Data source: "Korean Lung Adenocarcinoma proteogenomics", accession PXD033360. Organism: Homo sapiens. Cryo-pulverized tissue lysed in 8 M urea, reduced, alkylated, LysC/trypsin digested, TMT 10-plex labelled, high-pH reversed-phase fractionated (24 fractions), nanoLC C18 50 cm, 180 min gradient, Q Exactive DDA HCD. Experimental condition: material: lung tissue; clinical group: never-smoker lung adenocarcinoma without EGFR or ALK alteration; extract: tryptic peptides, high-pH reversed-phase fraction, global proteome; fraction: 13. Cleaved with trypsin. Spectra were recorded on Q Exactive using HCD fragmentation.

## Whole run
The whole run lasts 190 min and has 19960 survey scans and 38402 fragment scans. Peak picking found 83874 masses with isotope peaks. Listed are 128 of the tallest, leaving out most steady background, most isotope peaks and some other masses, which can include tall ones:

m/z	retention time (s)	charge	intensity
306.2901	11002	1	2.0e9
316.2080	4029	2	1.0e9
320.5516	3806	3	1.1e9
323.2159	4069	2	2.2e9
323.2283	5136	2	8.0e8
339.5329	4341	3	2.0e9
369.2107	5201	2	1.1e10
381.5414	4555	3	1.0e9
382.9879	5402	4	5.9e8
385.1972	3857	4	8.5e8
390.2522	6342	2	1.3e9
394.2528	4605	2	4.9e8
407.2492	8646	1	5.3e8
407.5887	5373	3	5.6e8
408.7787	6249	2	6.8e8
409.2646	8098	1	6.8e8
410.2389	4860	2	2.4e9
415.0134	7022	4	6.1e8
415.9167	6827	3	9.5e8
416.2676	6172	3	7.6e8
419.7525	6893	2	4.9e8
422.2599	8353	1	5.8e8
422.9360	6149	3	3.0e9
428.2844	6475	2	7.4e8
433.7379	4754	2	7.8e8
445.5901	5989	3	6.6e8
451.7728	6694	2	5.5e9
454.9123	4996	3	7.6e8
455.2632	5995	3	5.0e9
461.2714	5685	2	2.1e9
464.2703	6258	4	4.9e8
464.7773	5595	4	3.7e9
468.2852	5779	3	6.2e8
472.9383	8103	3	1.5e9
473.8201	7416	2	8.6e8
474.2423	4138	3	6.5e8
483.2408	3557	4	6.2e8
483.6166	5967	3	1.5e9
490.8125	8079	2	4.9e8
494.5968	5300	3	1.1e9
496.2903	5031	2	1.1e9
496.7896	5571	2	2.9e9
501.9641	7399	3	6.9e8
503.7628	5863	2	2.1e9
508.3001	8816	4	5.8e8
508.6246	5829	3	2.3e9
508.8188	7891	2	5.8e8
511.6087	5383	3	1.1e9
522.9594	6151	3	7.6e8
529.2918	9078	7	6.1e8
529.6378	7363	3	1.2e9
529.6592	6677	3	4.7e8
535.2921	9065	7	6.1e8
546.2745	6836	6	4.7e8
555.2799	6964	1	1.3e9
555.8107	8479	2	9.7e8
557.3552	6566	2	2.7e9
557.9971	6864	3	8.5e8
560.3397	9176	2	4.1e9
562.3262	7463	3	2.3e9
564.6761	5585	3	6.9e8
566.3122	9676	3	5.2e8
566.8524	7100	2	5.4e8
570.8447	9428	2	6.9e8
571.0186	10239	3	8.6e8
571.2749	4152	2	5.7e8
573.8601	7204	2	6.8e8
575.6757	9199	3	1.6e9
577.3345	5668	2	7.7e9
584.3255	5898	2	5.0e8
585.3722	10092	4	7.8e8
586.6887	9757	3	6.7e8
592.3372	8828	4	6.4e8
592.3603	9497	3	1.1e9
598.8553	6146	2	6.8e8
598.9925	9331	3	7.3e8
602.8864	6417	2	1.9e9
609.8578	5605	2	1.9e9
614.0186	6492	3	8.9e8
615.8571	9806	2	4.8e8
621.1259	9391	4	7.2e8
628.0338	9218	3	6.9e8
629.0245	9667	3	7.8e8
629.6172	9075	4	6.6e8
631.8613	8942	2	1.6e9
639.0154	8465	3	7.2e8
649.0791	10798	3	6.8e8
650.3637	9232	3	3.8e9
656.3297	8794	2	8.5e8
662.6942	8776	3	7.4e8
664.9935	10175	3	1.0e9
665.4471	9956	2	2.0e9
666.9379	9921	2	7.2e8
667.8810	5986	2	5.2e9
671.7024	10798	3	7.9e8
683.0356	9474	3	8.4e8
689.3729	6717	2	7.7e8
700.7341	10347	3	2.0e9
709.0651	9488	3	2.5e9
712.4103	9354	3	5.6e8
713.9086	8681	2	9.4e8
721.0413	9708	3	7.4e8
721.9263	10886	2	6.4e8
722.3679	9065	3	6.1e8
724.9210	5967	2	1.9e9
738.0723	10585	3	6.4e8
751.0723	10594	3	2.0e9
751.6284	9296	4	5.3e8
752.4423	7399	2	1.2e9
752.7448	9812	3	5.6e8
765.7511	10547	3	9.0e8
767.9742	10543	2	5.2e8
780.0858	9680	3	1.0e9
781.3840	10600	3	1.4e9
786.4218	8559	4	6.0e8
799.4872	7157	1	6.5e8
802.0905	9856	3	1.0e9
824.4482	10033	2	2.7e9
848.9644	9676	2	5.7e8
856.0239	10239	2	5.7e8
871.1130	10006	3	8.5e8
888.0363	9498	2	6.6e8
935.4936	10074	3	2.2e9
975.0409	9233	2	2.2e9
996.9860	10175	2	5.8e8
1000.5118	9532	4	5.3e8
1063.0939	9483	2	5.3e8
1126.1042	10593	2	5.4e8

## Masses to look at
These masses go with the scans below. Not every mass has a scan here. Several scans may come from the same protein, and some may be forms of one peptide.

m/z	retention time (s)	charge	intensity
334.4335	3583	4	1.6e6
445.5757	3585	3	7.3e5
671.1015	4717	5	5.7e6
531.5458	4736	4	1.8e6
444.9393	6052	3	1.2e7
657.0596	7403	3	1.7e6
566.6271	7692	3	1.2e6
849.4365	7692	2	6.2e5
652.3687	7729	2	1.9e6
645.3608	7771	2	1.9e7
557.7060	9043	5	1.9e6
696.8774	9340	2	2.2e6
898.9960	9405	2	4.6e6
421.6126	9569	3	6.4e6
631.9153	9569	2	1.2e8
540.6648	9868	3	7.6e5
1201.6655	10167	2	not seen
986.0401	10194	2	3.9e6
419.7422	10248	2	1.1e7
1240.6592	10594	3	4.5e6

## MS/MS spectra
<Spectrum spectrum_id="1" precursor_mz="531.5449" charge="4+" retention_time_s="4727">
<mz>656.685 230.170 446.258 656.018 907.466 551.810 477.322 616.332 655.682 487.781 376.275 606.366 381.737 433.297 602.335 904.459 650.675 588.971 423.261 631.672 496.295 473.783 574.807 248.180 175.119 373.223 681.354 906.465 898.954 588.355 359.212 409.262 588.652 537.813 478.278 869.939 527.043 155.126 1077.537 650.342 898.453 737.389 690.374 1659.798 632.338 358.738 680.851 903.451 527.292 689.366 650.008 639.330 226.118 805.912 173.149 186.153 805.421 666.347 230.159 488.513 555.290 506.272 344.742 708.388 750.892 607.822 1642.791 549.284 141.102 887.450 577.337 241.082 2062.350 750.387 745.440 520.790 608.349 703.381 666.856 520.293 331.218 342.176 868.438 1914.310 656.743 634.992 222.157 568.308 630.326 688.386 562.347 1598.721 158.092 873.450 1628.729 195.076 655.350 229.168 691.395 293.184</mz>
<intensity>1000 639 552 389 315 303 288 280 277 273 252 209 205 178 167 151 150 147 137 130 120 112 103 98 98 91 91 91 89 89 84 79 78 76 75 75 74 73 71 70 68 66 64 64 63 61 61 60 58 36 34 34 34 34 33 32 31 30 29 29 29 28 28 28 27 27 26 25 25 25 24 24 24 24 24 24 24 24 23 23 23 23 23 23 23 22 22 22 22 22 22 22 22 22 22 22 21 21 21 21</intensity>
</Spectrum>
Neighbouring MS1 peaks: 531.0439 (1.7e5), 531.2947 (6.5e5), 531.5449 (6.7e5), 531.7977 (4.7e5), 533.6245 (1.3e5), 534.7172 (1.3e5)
First choice: (tmt)-EK(tmt)EEQEERETK(tmt) as its M+1 isotope (confidence 0.99)
Protein: Immunoglobulin delta heavy chain (P0DOX3) (or a close relative)
Explained peaks: 230.159 = y2-H2O²⁺, 230.170 = whole tag, 331.218 = a1, 358.738 = b2²⁺, 359.212 = b1, 373.223 = y4-NH3²⁺, 376.275 = y1, 381.737 = y4²⁺, 423.261 = b3²⁺, 446.258 = y5²⁺, 477.322 = y2, 487.781 = b4²⁺, 506.272 = b8³⁺, 527.043 = parent-NH3⁴⁺, 527.292 = parent-NH3⁴⁺ iso1, 549.284 = b9³⁺, 551.810 = b5²⁺, 574.807 = y7²⁺, 588.355 = y3-H2O, 588.652 = y10³⁺, 606.366 = y3, 607.822 = b6-NH3²⁺, 616.332 = b6²⁺, 630.326 = y8-H2O²⁺, 639.330 = y8²⁺, 680.851 = b7²⁺, 681.354 = b7²⁺ iso1, 745.440 = y4-NH3, 750.387 = b8-NH3²⁺, 750.892 = b8-NH3²⁺ iso1

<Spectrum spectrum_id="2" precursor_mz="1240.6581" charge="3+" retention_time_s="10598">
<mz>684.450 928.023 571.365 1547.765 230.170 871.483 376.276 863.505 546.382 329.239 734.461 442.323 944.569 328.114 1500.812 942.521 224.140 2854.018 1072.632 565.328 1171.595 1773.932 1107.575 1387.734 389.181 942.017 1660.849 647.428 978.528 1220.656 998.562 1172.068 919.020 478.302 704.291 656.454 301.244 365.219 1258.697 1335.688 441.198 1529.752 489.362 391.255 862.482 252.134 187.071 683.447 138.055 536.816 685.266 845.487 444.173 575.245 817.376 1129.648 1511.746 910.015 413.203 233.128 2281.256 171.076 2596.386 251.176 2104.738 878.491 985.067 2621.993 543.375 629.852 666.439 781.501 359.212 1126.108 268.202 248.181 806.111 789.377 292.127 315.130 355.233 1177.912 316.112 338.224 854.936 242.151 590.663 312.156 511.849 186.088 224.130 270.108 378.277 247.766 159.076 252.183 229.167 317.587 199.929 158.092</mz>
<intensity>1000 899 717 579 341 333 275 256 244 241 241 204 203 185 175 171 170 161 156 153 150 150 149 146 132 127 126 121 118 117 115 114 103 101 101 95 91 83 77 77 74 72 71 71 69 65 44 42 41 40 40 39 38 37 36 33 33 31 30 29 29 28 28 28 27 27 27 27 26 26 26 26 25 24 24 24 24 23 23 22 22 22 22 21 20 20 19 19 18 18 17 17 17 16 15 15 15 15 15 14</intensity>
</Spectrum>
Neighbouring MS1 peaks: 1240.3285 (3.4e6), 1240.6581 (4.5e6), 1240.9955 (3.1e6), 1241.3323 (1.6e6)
First choice: (tmt)-VLELPYQGEELSM(ox)VILLPDDIEDESTGLK(tmt) (confidence 0.99)
Protein: Leukocyte elastase inhibitor (SERPINB1, P30740)
Explained peaks: 158.092 = internal-QG-CO, 159.076 = internal-TG, 186.088 = internal-QG, 187.071 = internal-GE, 230.170 = whole tag, 292.127 = internal-YQ, 301.244 = a1, 315.130 = internal-QGE, 316.112 = internal-GEE, 328.114 = internal-PDD, 329.239 = b1, 376.276 = y1, 389.181 = internal-PYQ, 441.198 = internal-LPDD, 442.323 = b2, 444.173 = internal-QGEE, 489.362 = y2, 543.375 = a3, 546.382 = y3, 571.365 = b3, 575.245 = internal-PYQGE, 647.428 = y4, 656.454 = a4, 666.439 = b4-H2O, 684.450 = b4, 685.266 = internal-PDDIED, 704.291 = internal-PYQGEE, 734.461 = y5, 781.501 = b5, 845.487 = y6-H2O, 863.505 = y6, 944.569 = b6, 978.528 = y7, 1072.632 = b7, 1107.575 = y8, 1129.648 = b8, 1220.656 = y9, 1258.697 = b9, 1335.688 = y10, 1387.734 = b10, 1500.812 = b11, 1529.752 = y12-H2O, 1547.765 = y12, 1660.849 = y13, 1773.932 = y14, 2596.386 = b21-NH3

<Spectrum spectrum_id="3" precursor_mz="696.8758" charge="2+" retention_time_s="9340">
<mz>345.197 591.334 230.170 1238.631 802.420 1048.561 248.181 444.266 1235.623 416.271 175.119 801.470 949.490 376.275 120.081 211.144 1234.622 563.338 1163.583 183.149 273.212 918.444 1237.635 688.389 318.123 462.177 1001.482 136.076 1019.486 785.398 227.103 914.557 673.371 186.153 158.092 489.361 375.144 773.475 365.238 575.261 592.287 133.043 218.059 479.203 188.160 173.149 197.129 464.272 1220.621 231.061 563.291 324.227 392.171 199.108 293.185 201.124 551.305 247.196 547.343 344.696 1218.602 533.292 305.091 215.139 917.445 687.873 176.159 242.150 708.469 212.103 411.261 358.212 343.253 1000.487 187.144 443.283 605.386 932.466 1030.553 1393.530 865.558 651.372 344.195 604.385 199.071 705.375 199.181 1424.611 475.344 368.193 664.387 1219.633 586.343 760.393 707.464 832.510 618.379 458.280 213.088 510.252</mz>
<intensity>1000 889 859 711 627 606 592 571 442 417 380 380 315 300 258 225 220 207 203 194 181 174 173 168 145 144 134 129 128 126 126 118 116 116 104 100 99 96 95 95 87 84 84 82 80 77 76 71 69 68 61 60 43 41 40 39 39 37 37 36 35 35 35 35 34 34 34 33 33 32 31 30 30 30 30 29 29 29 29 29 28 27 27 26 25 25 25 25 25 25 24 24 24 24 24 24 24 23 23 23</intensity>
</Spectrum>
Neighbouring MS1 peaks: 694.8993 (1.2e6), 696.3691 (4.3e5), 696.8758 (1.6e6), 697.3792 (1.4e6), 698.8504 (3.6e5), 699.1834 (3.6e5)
First choice: (tmt)-DVFPIISGC(cam)R (confidence 0.99)
Protein: Immunoglobulin delta heavy chain (P0DOX3) (or a close relative)
Explained peaks: 120.081 = F immonium, 133.043 = C(cam) immonium, 158.092 = y1-NH3, 175.119 = y1, 183.149 = internal-PI-CO, 201.124 = internal-IS, 211.144 = internal-PI, 218.059 = internal-GC(cam), 230.170 = whole tag, 305.091 = internal-SGC(cam), 318.123 = y2-NH3, 324.227 = internal-PII, 344.195 = internal-VFP, 345.197 = b1, 358.212 = internal-FPI, 375.144 = y3-NH3, 392.171 = y3, 411.261 = internal-PIIS, 416.271 = a2, 444.266 = b2, 462.177 = y4-NH3, 479.203 = y4, 563.338 = a3, 575.261 = y5-NH3, 591.334 = b3, 592.287 = y5, 687.873 = parent-H2O²⁺, 688.389 = b4, 705.375 = y6, 773.475 = a5, 785.398 = y7-NH3, 801.470 = b5, 802.420 = y7, 914.557 = b6, 932.466 = y8-NH3, 949.490 = y8, 1030.553 = y9-H2O, 1048.561 = y9

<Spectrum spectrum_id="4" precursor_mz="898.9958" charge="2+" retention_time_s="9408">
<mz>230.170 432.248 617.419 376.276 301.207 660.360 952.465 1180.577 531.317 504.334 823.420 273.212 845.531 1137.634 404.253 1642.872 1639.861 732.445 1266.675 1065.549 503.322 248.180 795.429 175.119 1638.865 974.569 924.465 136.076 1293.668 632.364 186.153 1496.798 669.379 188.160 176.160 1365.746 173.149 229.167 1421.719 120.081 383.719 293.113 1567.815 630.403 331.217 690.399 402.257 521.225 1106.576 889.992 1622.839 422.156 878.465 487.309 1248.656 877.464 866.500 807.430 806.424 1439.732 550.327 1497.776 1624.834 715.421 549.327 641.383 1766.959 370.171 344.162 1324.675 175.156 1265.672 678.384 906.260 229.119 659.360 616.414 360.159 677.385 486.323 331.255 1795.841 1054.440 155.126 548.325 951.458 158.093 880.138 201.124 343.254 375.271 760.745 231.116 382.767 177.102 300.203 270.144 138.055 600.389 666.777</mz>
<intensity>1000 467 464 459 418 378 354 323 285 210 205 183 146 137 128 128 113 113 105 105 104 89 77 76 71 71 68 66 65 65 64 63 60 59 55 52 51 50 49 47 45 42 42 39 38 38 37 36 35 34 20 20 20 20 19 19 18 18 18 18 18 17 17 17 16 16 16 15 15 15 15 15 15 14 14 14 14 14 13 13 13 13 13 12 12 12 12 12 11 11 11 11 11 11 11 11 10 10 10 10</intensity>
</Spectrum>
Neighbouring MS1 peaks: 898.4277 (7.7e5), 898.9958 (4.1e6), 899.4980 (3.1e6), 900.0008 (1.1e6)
First choice: (tmt)-AMVEYEIDLQK(tmt) (confidence 0.99)
Protein: Poly [ADP-ribose] polymerase 1 (PARP1, P09874)
Explained peaks: 136.076 = Y immonium, 201.124 = internal-VE-CO, 229.119 = internal-VE, 230.170 = whole tag, 231.116 = internal-MV, 273.212 = a1, 293.113 = internal-EY, 301.207 = b1, 360.159 = internal-MVE, 376.276 = y1, 404.253 = a2, 422.156 = internal-EYE, 432.248 = b2, 486.323 = y2-H2O, 487.309 = y2-NH3, 503.322 = a3, 504.334 = y2, 521.225 = internal-VEYE, 531.317 = b3, 600.389 = y3-NH3, 617.419 = y3, 632.364 = a4, 660.360 = b4, 715.421 = y4-NH3, 732.445 = y4, 795.429 = a5, 823.420 = b5, 845.531 = y5, 889.992 = parent-H2O²⁺, 924.465 = a6, 952.465 = b6, 974.569 = y6, 1065.549 = b7, 1137.634 = y7, 1180.577 = b8, 1265.672 = a9, 1266.675 = y8, 1293.668 = b9, 1365.746 = y9, 1421.719 = b10, 1496.798 = y10

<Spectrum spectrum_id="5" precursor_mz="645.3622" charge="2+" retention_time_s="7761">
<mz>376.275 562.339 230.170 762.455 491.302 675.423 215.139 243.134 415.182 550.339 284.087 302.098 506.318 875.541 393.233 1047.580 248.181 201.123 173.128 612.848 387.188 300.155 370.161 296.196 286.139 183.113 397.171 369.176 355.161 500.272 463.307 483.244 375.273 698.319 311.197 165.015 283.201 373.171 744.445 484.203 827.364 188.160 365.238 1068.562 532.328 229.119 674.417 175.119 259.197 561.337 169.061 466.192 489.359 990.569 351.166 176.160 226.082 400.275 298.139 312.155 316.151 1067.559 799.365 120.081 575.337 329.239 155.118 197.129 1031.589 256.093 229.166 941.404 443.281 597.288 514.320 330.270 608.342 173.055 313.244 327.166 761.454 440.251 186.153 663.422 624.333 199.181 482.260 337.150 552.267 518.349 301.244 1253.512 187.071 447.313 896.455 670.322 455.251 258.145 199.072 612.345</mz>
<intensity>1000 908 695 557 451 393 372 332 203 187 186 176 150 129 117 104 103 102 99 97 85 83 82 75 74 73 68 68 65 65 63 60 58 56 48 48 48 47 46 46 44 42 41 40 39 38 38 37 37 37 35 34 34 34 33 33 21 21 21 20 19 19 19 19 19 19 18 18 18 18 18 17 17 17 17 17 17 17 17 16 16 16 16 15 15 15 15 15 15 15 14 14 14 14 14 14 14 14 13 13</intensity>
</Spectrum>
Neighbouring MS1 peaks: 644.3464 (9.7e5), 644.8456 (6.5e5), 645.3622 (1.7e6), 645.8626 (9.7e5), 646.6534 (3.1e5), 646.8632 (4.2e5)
First choice: LEGDLSLADK(tmt) (confidence 0.99)
Protein: Protein AHNAK2 (AHNAK2, Q8IVF2)
Explained peaks: 169.061 = internal-EG-H2O, 173.055 = internal-GD, 173.128 = internal-LS-CO, 183.113 = internal-LS-H2O, 187.071 = internal-EG, 201.123 = internal-LS, 215.139 = a2, 229.119 = internal-DL, 230.170 = whole tag, 243.134 = b2, 284.087 = internal-EGD-H2O, 286.139 = internal-GDL, 298.139 = internal-DLS-H2O, 300.155 = b3, 302.098 = internal-EGD, 316.151 = internal-DLS, 373.171 = internal-GDLS, 376.275 = y1, 387.188 = a4, 397.171 = b4-H2O, 415.182 = b4, 491.302 = y2, 562.339 = y3, 597.288 = b6-H2O, 675.423 = y4, 744.445 = y5-H2O, 762.455 = y5, 875.541 = y6, 990.569 = y7, 1047.580 = y8

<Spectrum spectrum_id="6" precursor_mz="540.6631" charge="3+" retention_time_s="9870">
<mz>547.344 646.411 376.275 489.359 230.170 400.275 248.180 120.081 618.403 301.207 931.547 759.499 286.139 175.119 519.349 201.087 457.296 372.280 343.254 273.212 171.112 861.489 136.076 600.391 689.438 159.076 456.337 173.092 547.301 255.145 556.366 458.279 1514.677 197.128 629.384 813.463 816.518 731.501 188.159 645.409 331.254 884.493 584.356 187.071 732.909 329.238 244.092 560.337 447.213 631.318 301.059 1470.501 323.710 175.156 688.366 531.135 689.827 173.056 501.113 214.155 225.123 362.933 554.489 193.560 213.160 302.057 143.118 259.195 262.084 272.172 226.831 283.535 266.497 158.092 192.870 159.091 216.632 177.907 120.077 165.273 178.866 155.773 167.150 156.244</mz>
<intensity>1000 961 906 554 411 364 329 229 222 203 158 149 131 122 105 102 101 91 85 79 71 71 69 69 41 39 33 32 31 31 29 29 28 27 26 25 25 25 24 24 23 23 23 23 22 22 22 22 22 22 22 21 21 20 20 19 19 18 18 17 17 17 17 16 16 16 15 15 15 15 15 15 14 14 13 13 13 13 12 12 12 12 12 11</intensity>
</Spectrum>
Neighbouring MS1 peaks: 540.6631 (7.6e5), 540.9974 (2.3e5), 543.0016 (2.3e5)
First choice: (tmt)-AVFVLGDAELK(tmt) (confidence 0.99)
Protein: Mediator of RNA polymerase II transcription subunit 12 (MED12, Q93074)
Explained peaks: 120.081 = F immonium, 143.118 = internal-LG-CO, 159.076 = internal-DA-CO, 171.112 = internal-LG, 173.056 = internal-GD, 173.092 = internal-AE-CO, 187.071 = internal-DA, 201.087 = internal-AE, 213.160 = internal-VL, 230.170 = whole tag, 244.092 = internal-GDA, 273.212 = a1, 286.139 = internal-LGD, 301.207 = b1, 372.280 = a2, 376.275 = y1, 400.275 = b2, 489.359 = y2, 519.349 = a3, 547.344 = b3, 600.391 = y3-H2O, 618.403 = y3, 646.411 = b4, 689.438 = y4, 731.501 = a5, 759.499 = b5, 816.518 = b6, 861.489 = y6, 931.547 = b7

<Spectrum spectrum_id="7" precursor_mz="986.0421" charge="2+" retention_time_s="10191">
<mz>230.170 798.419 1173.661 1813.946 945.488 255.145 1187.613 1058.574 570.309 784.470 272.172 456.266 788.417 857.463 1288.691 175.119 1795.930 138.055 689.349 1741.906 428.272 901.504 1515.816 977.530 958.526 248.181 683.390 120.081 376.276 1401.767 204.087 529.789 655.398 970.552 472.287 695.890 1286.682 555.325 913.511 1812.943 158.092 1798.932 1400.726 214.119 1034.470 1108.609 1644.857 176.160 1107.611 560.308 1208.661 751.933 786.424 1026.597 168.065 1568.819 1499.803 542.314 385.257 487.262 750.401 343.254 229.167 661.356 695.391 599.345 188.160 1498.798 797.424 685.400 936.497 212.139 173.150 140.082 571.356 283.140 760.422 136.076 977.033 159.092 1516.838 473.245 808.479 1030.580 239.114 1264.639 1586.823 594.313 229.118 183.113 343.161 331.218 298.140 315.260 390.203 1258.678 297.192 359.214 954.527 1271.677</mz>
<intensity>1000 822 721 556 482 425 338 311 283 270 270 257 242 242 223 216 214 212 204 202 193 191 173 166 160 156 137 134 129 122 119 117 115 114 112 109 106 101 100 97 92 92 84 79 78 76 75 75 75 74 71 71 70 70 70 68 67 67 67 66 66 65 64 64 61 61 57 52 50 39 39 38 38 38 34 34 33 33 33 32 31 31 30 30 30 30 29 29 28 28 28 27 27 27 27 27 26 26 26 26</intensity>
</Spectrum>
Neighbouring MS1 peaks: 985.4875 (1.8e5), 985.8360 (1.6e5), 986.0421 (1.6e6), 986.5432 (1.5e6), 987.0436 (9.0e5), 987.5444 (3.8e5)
First choice: (tmt)-PENLDFIEVNVSLPR (confidence 0.99)
Protein: Leukocyte elastase inhibitor (SERPINB1, P30740)
Explained peaks: 120.081 = F immonium, 158.092 = y1-NH3, 175.119 = y1, 214.119 = internal-VN, 229.118 = internal-LD, 230.170 = whole tag, 255.145 = y2-NH3, 272.172 = y2, 343.161 = internal-NLD, 385.257 = y3, 390.203 = internal-FIE, 428.272 = a2, 456.266 = b2, 472.287 = y4, 542.314 = a3, 570.309 = b3, 571.356 = y5, 655.398 = a4, 683.390 = b4, 685.400 = y6, 784.470 = y7, 798.419 = b5, 913.511 = y8, 945.488 = b6, 977.033 = parent-H2O²⁺, 977.530 = parent-NH3²⁺, 1026.597 = y9, 1030.580 = a7, 1058.574 = b7, 1173.661 = y10, 1187.613 = b8, 1286.682 = b9, 1288.691 = y11, 1400.726 = b10, 1401.767 = y12, 1498.798 = y13-NH3, 1499.803 = b11, 1515.816 = y13, 1568.819 = b12-H2O, 1586.823 = b12, 1644.857 = y14

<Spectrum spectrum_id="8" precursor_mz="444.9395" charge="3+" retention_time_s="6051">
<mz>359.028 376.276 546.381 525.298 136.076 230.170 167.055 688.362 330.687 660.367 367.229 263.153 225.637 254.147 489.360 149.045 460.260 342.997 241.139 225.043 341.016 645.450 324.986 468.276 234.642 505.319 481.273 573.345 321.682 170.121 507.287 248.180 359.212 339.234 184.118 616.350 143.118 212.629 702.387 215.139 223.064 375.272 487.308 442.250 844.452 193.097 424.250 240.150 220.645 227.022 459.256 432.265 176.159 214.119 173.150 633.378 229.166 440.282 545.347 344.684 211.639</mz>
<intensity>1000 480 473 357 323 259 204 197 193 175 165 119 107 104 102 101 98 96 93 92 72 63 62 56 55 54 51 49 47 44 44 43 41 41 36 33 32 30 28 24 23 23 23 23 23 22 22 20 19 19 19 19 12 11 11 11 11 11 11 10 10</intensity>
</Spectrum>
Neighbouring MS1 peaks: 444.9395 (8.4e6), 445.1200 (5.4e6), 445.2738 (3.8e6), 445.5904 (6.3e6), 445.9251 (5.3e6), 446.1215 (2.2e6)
First choice: (tmt)-HTGYVGLK(tmt) (confidence 0.99)
Protein: Ubiquitin carboxyl-terminal hydrolase 7 (USP7, Q93009)
Explained peaks: 136.076 = Y immonium, 184.118 = b1²⁺, 225.637 = b2-H2O²⁺, 230.170 = whole tag, 234.642 = b2²⁺, 254.147 = b3-H2O²⁺, 263.153 = b3²⁺, 339.234 = a1, 344.684 = b4²⁺, 367.229 = b1, 376.276 = y1, 440.282 = a2, 468.276 = b2, 489.360 = y2, 507.287 = b3-H2O, 525.298 = b3, 546.381 = y3, 645.450 = y4, 660.367 = a4, 688.362 = b4, 844.452 = b6

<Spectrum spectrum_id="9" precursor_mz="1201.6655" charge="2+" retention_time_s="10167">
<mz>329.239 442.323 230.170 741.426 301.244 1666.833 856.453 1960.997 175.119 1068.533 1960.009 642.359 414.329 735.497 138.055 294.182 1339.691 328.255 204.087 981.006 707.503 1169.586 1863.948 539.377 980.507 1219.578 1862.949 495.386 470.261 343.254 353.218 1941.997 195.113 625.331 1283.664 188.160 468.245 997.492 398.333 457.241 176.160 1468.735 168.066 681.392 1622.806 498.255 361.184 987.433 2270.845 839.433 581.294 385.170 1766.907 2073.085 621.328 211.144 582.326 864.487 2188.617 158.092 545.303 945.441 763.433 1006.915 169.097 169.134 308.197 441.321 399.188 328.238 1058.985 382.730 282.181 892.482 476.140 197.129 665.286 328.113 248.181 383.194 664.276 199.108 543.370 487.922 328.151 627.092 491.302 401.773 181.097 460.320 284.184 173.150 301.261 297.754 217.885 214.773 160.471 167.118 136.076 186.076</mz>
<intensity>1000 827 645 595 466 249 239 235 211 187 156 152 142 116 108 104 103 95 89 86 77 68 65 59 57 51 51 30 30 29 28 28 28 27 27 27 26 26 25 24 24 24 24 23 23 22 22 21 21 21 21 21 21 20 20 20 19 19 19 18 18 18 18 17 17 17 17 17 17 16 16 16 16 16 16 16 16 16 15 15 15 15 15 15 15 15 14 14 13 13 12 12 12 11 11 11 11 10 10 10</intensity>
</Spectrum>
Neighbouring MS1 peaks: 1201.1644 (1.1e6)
First choice: (tmt)-VLPPVPTEGLTPDDVPALADR as its M+1 isotope (confidence 0.99)
Protein: 1-acyl-sn-glycerol-3-phosphate acyltransferase alpha (AGPAT1, Q99943)
Explained peaks: 158.092 = y1-NH3, 167.118 = internal-PP-CO, 169.097 = internal-PA, 169.134 = internal-PV-CO, 175.119 = y1, 181.097 = internal-PT-H2O, 195.113 = internal-PP, 197.129 = internal-PV, 199.108 = internal-PT, 211.144 = internal-LP, 230.170 = whole tag, 282.181 = internal-PAL, 294.182 = internal-PPV, 301.244 = a1, 308.197 = internal-LPP, 328.113 = internal-PDD, 328.151 = internal-PTE, 329.239 = b1, 353.218 = internal-PALA, 361.184 = y3, 383.194 = internal-DVPA, 385.170 = internal-PTEG, 414.329 = a2, 442.323 = b2, 457.241 = y4-NH3, 468.245 = internal-PALAD, 498.255 = internal-PTEGL, 539.377 = b3, 545.303 = y5, 581.294 = internal-PVPTEG, 621.328 = internal-PPVPTE, 625.331 = y6-NH3, 642.359 = y6, 707.503 = a5, 735.497 = b5, 741.426 = y7, 839.433 = y8-NH3, 856.453 = y8, 980.507 = y19²⁺, 981.006 = y19²⁺ iso1, 1068.533 = y10, 1169.586 = y11, 1339.691 = y13, 1468.735 = y14, 1666.833 = y16, 1862.949 = y18, 1863.948 = y18 iso1, 1941.997 = y19-H2O, 1960.009 = y19, 1960.997 = y19 iso1, 2073.085 = y20

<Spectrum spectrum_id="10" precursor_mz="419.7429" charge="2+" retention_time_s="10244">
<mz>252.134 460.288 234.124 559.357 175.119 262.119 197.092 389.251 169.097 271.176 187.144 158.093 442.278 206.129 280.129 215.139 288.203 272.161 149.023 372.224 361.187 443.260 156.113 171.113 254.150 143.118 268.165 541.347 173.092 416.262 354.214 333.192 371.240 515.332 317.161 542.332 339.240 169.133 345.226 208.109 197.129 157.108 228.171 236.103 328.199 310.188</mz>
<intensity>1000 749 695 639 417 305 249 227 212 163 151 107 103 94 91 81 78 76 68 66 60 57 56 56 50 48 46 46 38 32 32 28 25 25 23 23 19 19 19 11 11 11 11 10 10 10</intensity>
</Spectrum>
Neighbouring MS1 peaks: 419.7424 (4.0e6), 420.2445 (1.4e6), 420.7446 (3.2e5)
First choice: no confident match

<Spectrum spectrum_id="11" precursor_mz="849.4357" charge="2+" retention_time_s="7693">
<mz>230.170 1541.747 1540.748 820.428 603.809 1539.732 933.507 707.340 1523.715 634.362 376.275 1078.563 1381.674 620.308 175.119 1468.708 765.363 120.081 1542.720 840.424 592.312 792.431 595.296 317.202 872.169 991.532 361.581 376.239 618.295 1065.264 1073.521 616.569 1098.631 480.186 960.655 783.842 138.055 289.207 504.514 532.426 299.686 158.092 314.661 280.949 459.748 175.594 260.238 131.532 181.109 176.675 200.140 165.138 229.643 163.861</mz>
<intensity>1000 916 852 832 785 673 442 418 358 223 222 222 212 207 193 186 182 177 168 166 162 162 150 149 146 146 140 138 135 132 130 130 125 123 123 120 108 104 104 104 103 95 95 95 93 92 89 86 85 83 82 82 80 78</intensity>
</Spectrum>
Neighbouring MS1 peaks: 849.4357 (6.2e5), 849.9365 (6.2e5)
First choice: (tmt)-SSSESLIFSGNQGR (confidence 0.99)
Protein: Tensin-4 (TNS4, Q8IZW8)
Explained peaks: 120.081 = F immonium, 158.092 = y1-NH3, 175.119 = y1, 230.170 = whole tag, 289.207 = a1, 317.202 = b1, 376.239 = a2, 592.312 = a4, 595.296 = y11-H2O²⁺, 618.295 = y6, 620.308 = b4, 707.340 = b5, 765.363 = y7, 792.431 = a6, 820.428 = b6, 840.424 = parent-H2O²⁺, 933.507 = b7, 991.532 = y9, 1078.563 = y10, 1381.674 = y13

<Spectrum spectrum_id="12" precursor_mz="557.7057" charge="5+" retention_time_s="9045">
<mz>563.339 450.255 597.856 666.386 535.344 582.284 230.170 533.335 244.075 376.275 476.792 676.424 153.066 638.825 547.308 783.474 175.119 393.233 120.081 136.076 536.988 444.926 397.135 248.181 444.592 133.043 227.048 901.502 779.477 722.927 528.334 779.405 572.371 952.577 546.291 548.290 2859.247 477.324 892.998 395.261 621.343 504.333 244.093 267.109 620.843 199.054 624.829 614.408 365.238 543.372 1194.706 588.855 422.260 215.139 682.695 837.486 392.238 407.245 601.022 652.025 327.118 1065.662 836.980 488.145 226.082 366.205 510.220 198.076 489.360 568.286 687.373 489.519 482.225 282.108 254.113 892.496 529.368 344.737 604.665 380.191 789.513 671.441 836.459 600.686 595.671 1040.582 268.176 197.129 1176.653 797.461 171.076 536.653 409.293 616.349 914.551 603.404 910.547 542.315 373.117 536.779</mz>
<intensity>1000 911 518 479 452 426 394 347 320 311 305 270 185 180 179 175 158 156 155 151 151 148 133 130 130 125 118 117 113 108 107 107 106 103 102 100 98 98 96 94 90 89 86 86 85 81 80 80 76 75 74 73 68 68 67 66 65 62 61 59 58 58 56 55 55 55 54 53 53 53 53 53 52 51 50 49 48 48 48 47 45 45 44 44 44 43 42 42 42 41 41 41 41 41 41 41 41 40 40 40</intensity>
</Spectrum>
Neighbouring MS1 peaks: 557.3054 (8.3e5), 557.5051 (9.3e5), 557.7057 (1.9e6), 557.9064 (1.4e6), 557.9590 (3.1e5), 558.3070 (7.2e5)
First choice: (tmt)-YGIIC(cam)M(ox)EDLIHEIYTVGK(tmt)R (confidence 0.90)
Protein: Large ribosomal subunit protein uL30 (RPL7, P18124)
Explained peaks: 133.043 = C(cam) immonium, 136.076 = Y immonium, 175.119 = y1, 230.170 = whole tag, 267.109 = internal-HE, 344.737 = y4²⁺, 365.238 = a1, 380.191 = internal-IHE, 393.233 = b1, 395.261 = y5²⁺, 422.260 = a2, 444.592 = y9³⁺, 444.926 = y9³⁺ iso1, 450.255 = b2, 476.792 = y6²⁺, 533.335 = y7²⁺, 535.344 = a3, 563.339 = b3, 572.371 = y3-NH3, 588.855 = y8-H2O²⁺, 597.856 = y8²⁺, 666.386 = y9²⁺, 671.441 = y4-NH3, 676.424 = b4, 722.927 = y10²⁺, 779.477 = y11²⁺, 789.513 = y5, 836.459 = b5, 836.980 = y12²⁺, 837.486 = y12²⁺ iso1, 892.496 = y13-H2O²⁺, 892.998 = y13-NH3²⁺, 901.502 = y13²⁺, 952.577 = y6, 1065.662 = y7, 1194.706 = y8

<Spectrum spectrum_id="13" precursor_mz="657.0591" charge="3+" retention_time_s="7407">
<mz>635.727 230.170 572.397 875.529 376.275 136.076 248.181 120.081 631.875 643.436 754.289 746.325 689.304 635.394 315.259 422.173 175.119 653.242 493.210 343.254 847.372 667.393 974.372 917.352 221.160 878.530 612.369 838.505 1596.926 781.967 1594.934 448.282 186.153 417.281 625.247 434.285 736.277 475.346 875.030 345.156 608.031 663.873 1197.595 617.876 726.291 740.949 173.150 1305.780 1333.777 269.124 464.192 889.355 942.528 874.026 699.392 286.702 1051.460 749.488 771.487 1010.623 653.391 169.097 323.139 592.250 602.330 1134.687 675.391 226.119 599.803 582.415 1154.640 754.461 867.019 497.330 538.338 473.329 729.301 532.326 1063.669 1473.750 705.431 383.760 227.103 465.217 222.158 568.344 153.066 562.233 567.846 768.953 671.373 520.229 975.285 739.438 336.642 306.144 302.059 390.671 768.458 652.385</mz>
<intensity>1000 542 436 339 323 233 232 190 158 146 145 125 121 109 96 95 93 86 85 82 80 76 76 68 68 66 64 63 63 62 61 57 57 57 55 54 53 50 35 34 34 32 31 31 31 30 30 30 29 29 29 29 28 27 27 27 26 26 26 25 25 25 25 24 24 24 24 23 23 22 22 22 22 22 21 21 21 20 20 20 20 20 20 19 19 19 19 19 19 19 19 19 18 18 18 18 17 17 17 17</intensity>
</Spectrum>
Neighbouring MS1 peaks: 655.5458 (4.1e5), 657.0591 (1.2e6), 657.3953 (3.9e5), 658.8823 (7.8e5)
First choice: (tmt)-LM(ox)ALREPAAQAPVK(tmt) (confidence 0.99)
Protein: Immunoglobulin delta heavy chain (P0DOX3) (or a close relative)
Explained peaks: 230.170 = whole tag, 286.702 = y3²⁺, 315.259 = a1, 343.254 = b1, 376.275 = y1, 475.346 = y2, 497.330 = b3-CH4SO, 572.397 = y3, 635.727 = parent-CH4SO³⁺, 643.436 = y4, 663.873 = b10²⁺, 699.392 = b11²⁺, 754.461 = y5-NH3, 771.487 = y5, 942.528 = b6-NH3, 1010.623 = y8, 1134.687 = b9-CH4SO, 1333.777 = b11-CH4SO

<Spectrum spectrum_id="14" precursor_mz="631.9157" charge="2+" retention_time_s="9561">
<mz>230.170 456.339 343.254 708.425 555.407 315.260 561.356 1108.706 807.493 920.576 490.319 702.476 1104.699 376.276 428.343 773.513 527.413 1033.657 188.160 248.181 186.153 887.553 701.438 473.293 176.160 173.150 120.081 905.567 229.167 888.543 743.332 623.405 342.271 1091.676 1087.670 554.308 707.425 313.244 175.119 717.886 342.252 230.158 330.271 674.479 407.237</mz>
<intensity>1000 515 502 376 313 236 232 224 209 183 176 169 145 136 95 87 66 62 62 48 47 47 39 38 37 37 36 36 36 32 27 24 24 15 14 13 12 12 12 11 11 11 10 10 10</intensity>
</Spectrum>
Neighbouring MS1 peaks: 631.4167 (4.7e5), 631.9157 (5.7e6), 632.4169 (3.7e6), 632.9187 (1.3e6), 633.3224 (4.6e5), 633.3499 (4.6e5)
First choice: (tmt)-LLVFANK(tmt) (confidence 0.90); (tmt)-LIVFANK(tmt) (confidence 0.10)
Protein: ADP-ribosylation factor 1 (ARF1, P84077) (or a close relative)
Explained peaks (best match): 120.081 = F immonium, 230.170 = whole tag, 315.260 = a1, 343.254 = b1, 376.276 = y1, 428.343 = a2, 456.339 = b2, 473.293 = y2-NH3, 490.319 = y2, 527.413 = a3, 555.407 = b3, 561.356 = y3, 623.405 = parent-NH3²⁺, 674.479 = a4, 702.476 = b4, 708.425 = y4, 773.513 = b5, 807.493 = y5, 887.553 = b6, 920.576 = y6

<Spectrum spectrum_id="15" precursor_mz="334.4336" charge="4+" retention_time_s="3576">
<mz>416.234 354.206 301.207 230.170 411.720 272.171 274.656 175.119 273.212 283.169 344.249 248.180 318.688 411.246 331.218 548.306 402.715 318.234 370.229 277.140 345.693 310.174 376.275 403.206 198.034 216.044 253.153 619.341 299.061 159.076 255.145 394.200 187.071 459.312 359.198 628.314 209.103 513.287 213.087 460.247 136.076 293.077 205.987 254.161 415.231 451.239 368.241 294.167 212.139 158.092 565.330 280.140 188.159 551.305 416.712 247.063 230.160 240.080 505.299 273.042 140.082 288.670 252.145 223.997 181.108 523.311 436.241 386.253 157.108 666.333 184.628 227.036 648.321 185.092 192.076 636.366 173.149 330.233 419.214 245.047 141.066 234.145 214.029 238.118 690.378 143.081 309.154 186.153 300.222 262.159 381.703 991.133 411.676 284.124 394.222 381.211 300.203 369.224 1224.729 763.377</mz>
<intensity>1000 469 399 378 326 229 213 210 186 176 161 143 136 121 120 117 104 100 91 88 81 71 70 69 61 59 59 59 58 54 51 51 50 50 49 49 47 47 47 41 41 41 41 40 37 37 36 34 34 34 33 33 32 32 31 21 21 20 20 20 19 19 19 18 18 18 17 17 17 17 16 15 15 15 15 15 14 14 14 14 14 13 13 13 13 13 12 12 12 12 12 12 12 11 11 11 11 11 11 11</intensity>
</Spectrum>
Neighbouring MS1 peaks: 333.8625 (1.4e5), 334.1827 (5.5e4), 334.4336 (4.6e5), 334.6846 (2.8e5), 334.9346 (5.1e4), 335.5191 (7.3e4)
First choice: (tmt)-ADPDAAHRPR (confidence 0.99)
Protein: RNA demethylase ALKBH5 (ALKBH5, Q6P6C2)
Explained peaks: 143.081 = internal-AA, 157.108 = y1-H2O, 158.092 = y1-NH3, 159.076 = internal-DA-CO, 175.119 = y1, 181.108 = internal-AH-CO, 185.092 = internal-DP-CO, 187.071 = internal-DA, 209.103 = internal-AH, 213.087 = internal-DP, 230.170 = whole tag, 254.161 = y2-H2O, 255.145 = y2-NH3, 272.171 = y2, 273.212 = a1, 274.656 = y4-NH3²⁺, 280.140 = internal-AAH, 283.169 = y4²⁺, 284.124 = internal-PDA, 294.167 = internal-HR, 301.207 = b1, 310.174 = y5-NH3²⁺, 318.688 = y5²⁺, 345.693 = y6-NH3²⁺, 354.206 = y6²⁺, 402.715 = y7-H2O²⁺, 403.206 = y7-NH3²⁺, 411.246 = y3-NH3, 411.720 = y7²⁺, 416.234 = b2, 436.241 = internal-AAHR, 451.239 = y8-H2O²⁺, 460.247 = y8²⁺, 513.287 = b3, 548.306 = y4-NH3, 565.330 = y4, 619.341 = y5-NH3, 628.314 = b4, 636.366 = y5, 648.321 = internal-PDAAHR, 690.378 = y6-NH3

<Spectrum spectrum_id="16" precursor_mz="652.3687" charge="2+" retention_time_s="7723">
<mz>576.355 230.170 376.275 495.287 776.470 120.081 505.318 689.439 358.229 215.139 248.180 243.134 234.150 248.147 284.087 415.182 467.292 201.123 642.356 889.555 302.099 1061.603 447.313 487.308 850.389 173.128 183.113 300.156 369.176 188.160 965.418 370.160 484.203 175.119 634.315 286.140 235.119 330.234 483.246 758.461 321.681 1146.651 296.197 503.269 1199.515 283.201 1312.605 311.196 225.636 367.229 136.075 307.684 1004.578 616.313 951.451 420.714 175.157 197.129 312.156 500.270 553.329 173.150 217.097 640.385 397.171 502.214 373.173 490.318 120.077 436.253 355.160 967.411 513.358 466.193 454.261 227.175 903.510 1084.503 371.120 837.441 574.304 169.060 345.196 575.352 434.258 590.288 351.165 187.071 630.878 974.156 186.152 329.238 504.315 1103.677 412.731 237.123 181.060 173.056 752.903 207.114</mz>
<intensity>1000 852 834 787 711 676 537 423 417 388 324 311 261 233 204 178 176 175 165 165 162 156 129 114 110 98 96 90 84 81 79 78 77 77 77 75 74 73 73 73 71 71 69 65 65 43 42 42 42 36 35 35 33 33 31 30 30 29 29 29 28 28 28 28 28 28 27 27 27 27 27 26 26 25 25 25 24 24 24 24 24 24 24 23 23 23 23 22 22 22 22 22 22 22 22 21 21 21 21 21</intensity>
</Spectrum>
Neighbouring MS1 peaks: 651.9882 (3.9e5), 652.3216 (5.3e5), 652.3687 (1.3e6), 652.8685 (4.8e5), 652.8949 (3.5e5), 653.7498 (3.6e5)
First choice: LEGDLSLAEK(tmt) (confidence 0.99)
Protein: Protein AHNAK2 (AHNAK2, Q8IVF2)
Explained peaks: 169.060 = internal-EG-H2O, 173.056 = internal-GD, 173.128 = internal-LS-CO, 183.113 = internal-LS-H2O, 187.071 = internal-EG, 201.123 = internal-LS, 215.139 = a2, 230.170 = whole tag, 243.134 = b2, 284.087 = internal-EGD-H2O, 286.140 = internal-GDL, 300.156 = b3, 302.099 = internal-EGD, 373.173 = internal-GDLS, 376.275 = y1, 397.171 = b4-H2O, 415.182 = b4, 487.308 = y2-H2O, 505.318 = y2, 576.355 = y3, 689.439 = y4, 758.461 = y5-H2O, 776.470 = y5, 889.555 = y6, 1004.578 = y7, 1061.603 = y8

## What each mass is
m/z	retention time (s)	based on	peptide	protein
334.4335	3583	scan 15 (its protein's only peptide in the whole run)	(tmt)-ADPDAAHRPR	ALKBH5 (rests on one peptide)
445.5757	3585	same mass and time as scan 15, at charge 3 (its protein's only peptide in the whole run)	(tmt)-ADPDAAHRPR	ALKBH5 (rests on one peptide)
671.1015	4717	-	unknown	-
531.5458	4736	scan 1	(tmt)-EK(tmt)EEQEERETK(tmt) as its M+1 isotope	Immunoglobulin delta heavy chain (P0DOX3) (or a close relative)
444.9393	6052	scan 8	(tmt)-HTGYVGLK(tmt)	USP7
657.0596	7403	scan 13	(tmt)-LM(ox)ALREPAAQAPVK(tmt)	Immunoglobulin delta heavy chain (P0DOX3) (or a close relative)
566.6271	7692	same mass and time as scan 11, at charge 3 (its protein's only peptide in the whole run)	(tmt)-SSSESLIFSGNQGR	TNS4 (rests on one peptide)
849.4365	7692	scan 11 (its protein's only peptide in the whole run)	(tmt)-SSSESLIFSGNQGR	TNS4 (rests on one peptide)
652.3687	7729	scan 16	LEGDLSLAEK(tmt)	AHNAK2
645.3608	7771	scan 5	LEGDLSLADK(tmt)	AHNAK2
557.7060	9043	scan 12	(tmt)-YGIIC(cam)M(ox)EDLIHEIYTVGK(tmt)R	RPL7
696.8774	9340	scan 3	(tmt)-DVFPIISGC(cam)R	Immunoglobulin delta heavy chain (P0DOX3) (or a close relative)
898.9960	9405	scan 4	(tmt)-AMVEYEIDLQK(tmt)	PARP1
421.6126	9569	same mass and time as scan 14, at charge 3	(tmt)-LLVFANK(tmt)	ARF1 (or a close relative)
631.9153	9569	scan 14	(tmt)-LLVFANK(tmt)	ARF1 (or a close relative)
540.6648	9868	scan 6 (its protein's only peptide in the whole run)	(tmt)-AVFVLGDAELK(tmt)	MED12 (rests on one peptide)
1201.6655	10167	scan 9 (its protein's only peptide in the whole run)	(tmt)-VLPPVPTEGLTPDDVPALADR as its M+1 isotope	AGPAT1 (rests on one peptide)
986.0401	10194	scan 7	(tmt)-PENLDFIEVNVSLPR	SERPINB1
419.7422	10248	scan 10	unknown	-
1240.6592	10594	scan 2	(tmt)-VLELPYQGEELSM(ox)VILLPDDIEDESTGLK(tmt)	SERPINB1

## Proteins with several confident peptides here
- Scans 1, 3 and 13: 3 peptides of Immunoglobulin delta heavy chain (P0DOX3). These scans cover residues 136-145, 276-286 and 390-403 of its 512 residues. Each could also come from a close relative.
- Scans 2 and 7: 2 peptides of Leukocyte elastase inhibitor (SERPINB1, P30740). These scans cover residues 216-244 and 261-275 of its 379 residues.
- Scans 5 and 16: 2 peptides of Protein AHNAK2 (AHNAK2, Q8IVF2). These scans cover residues 815-824 and 3455-3464 of its 5795 residues.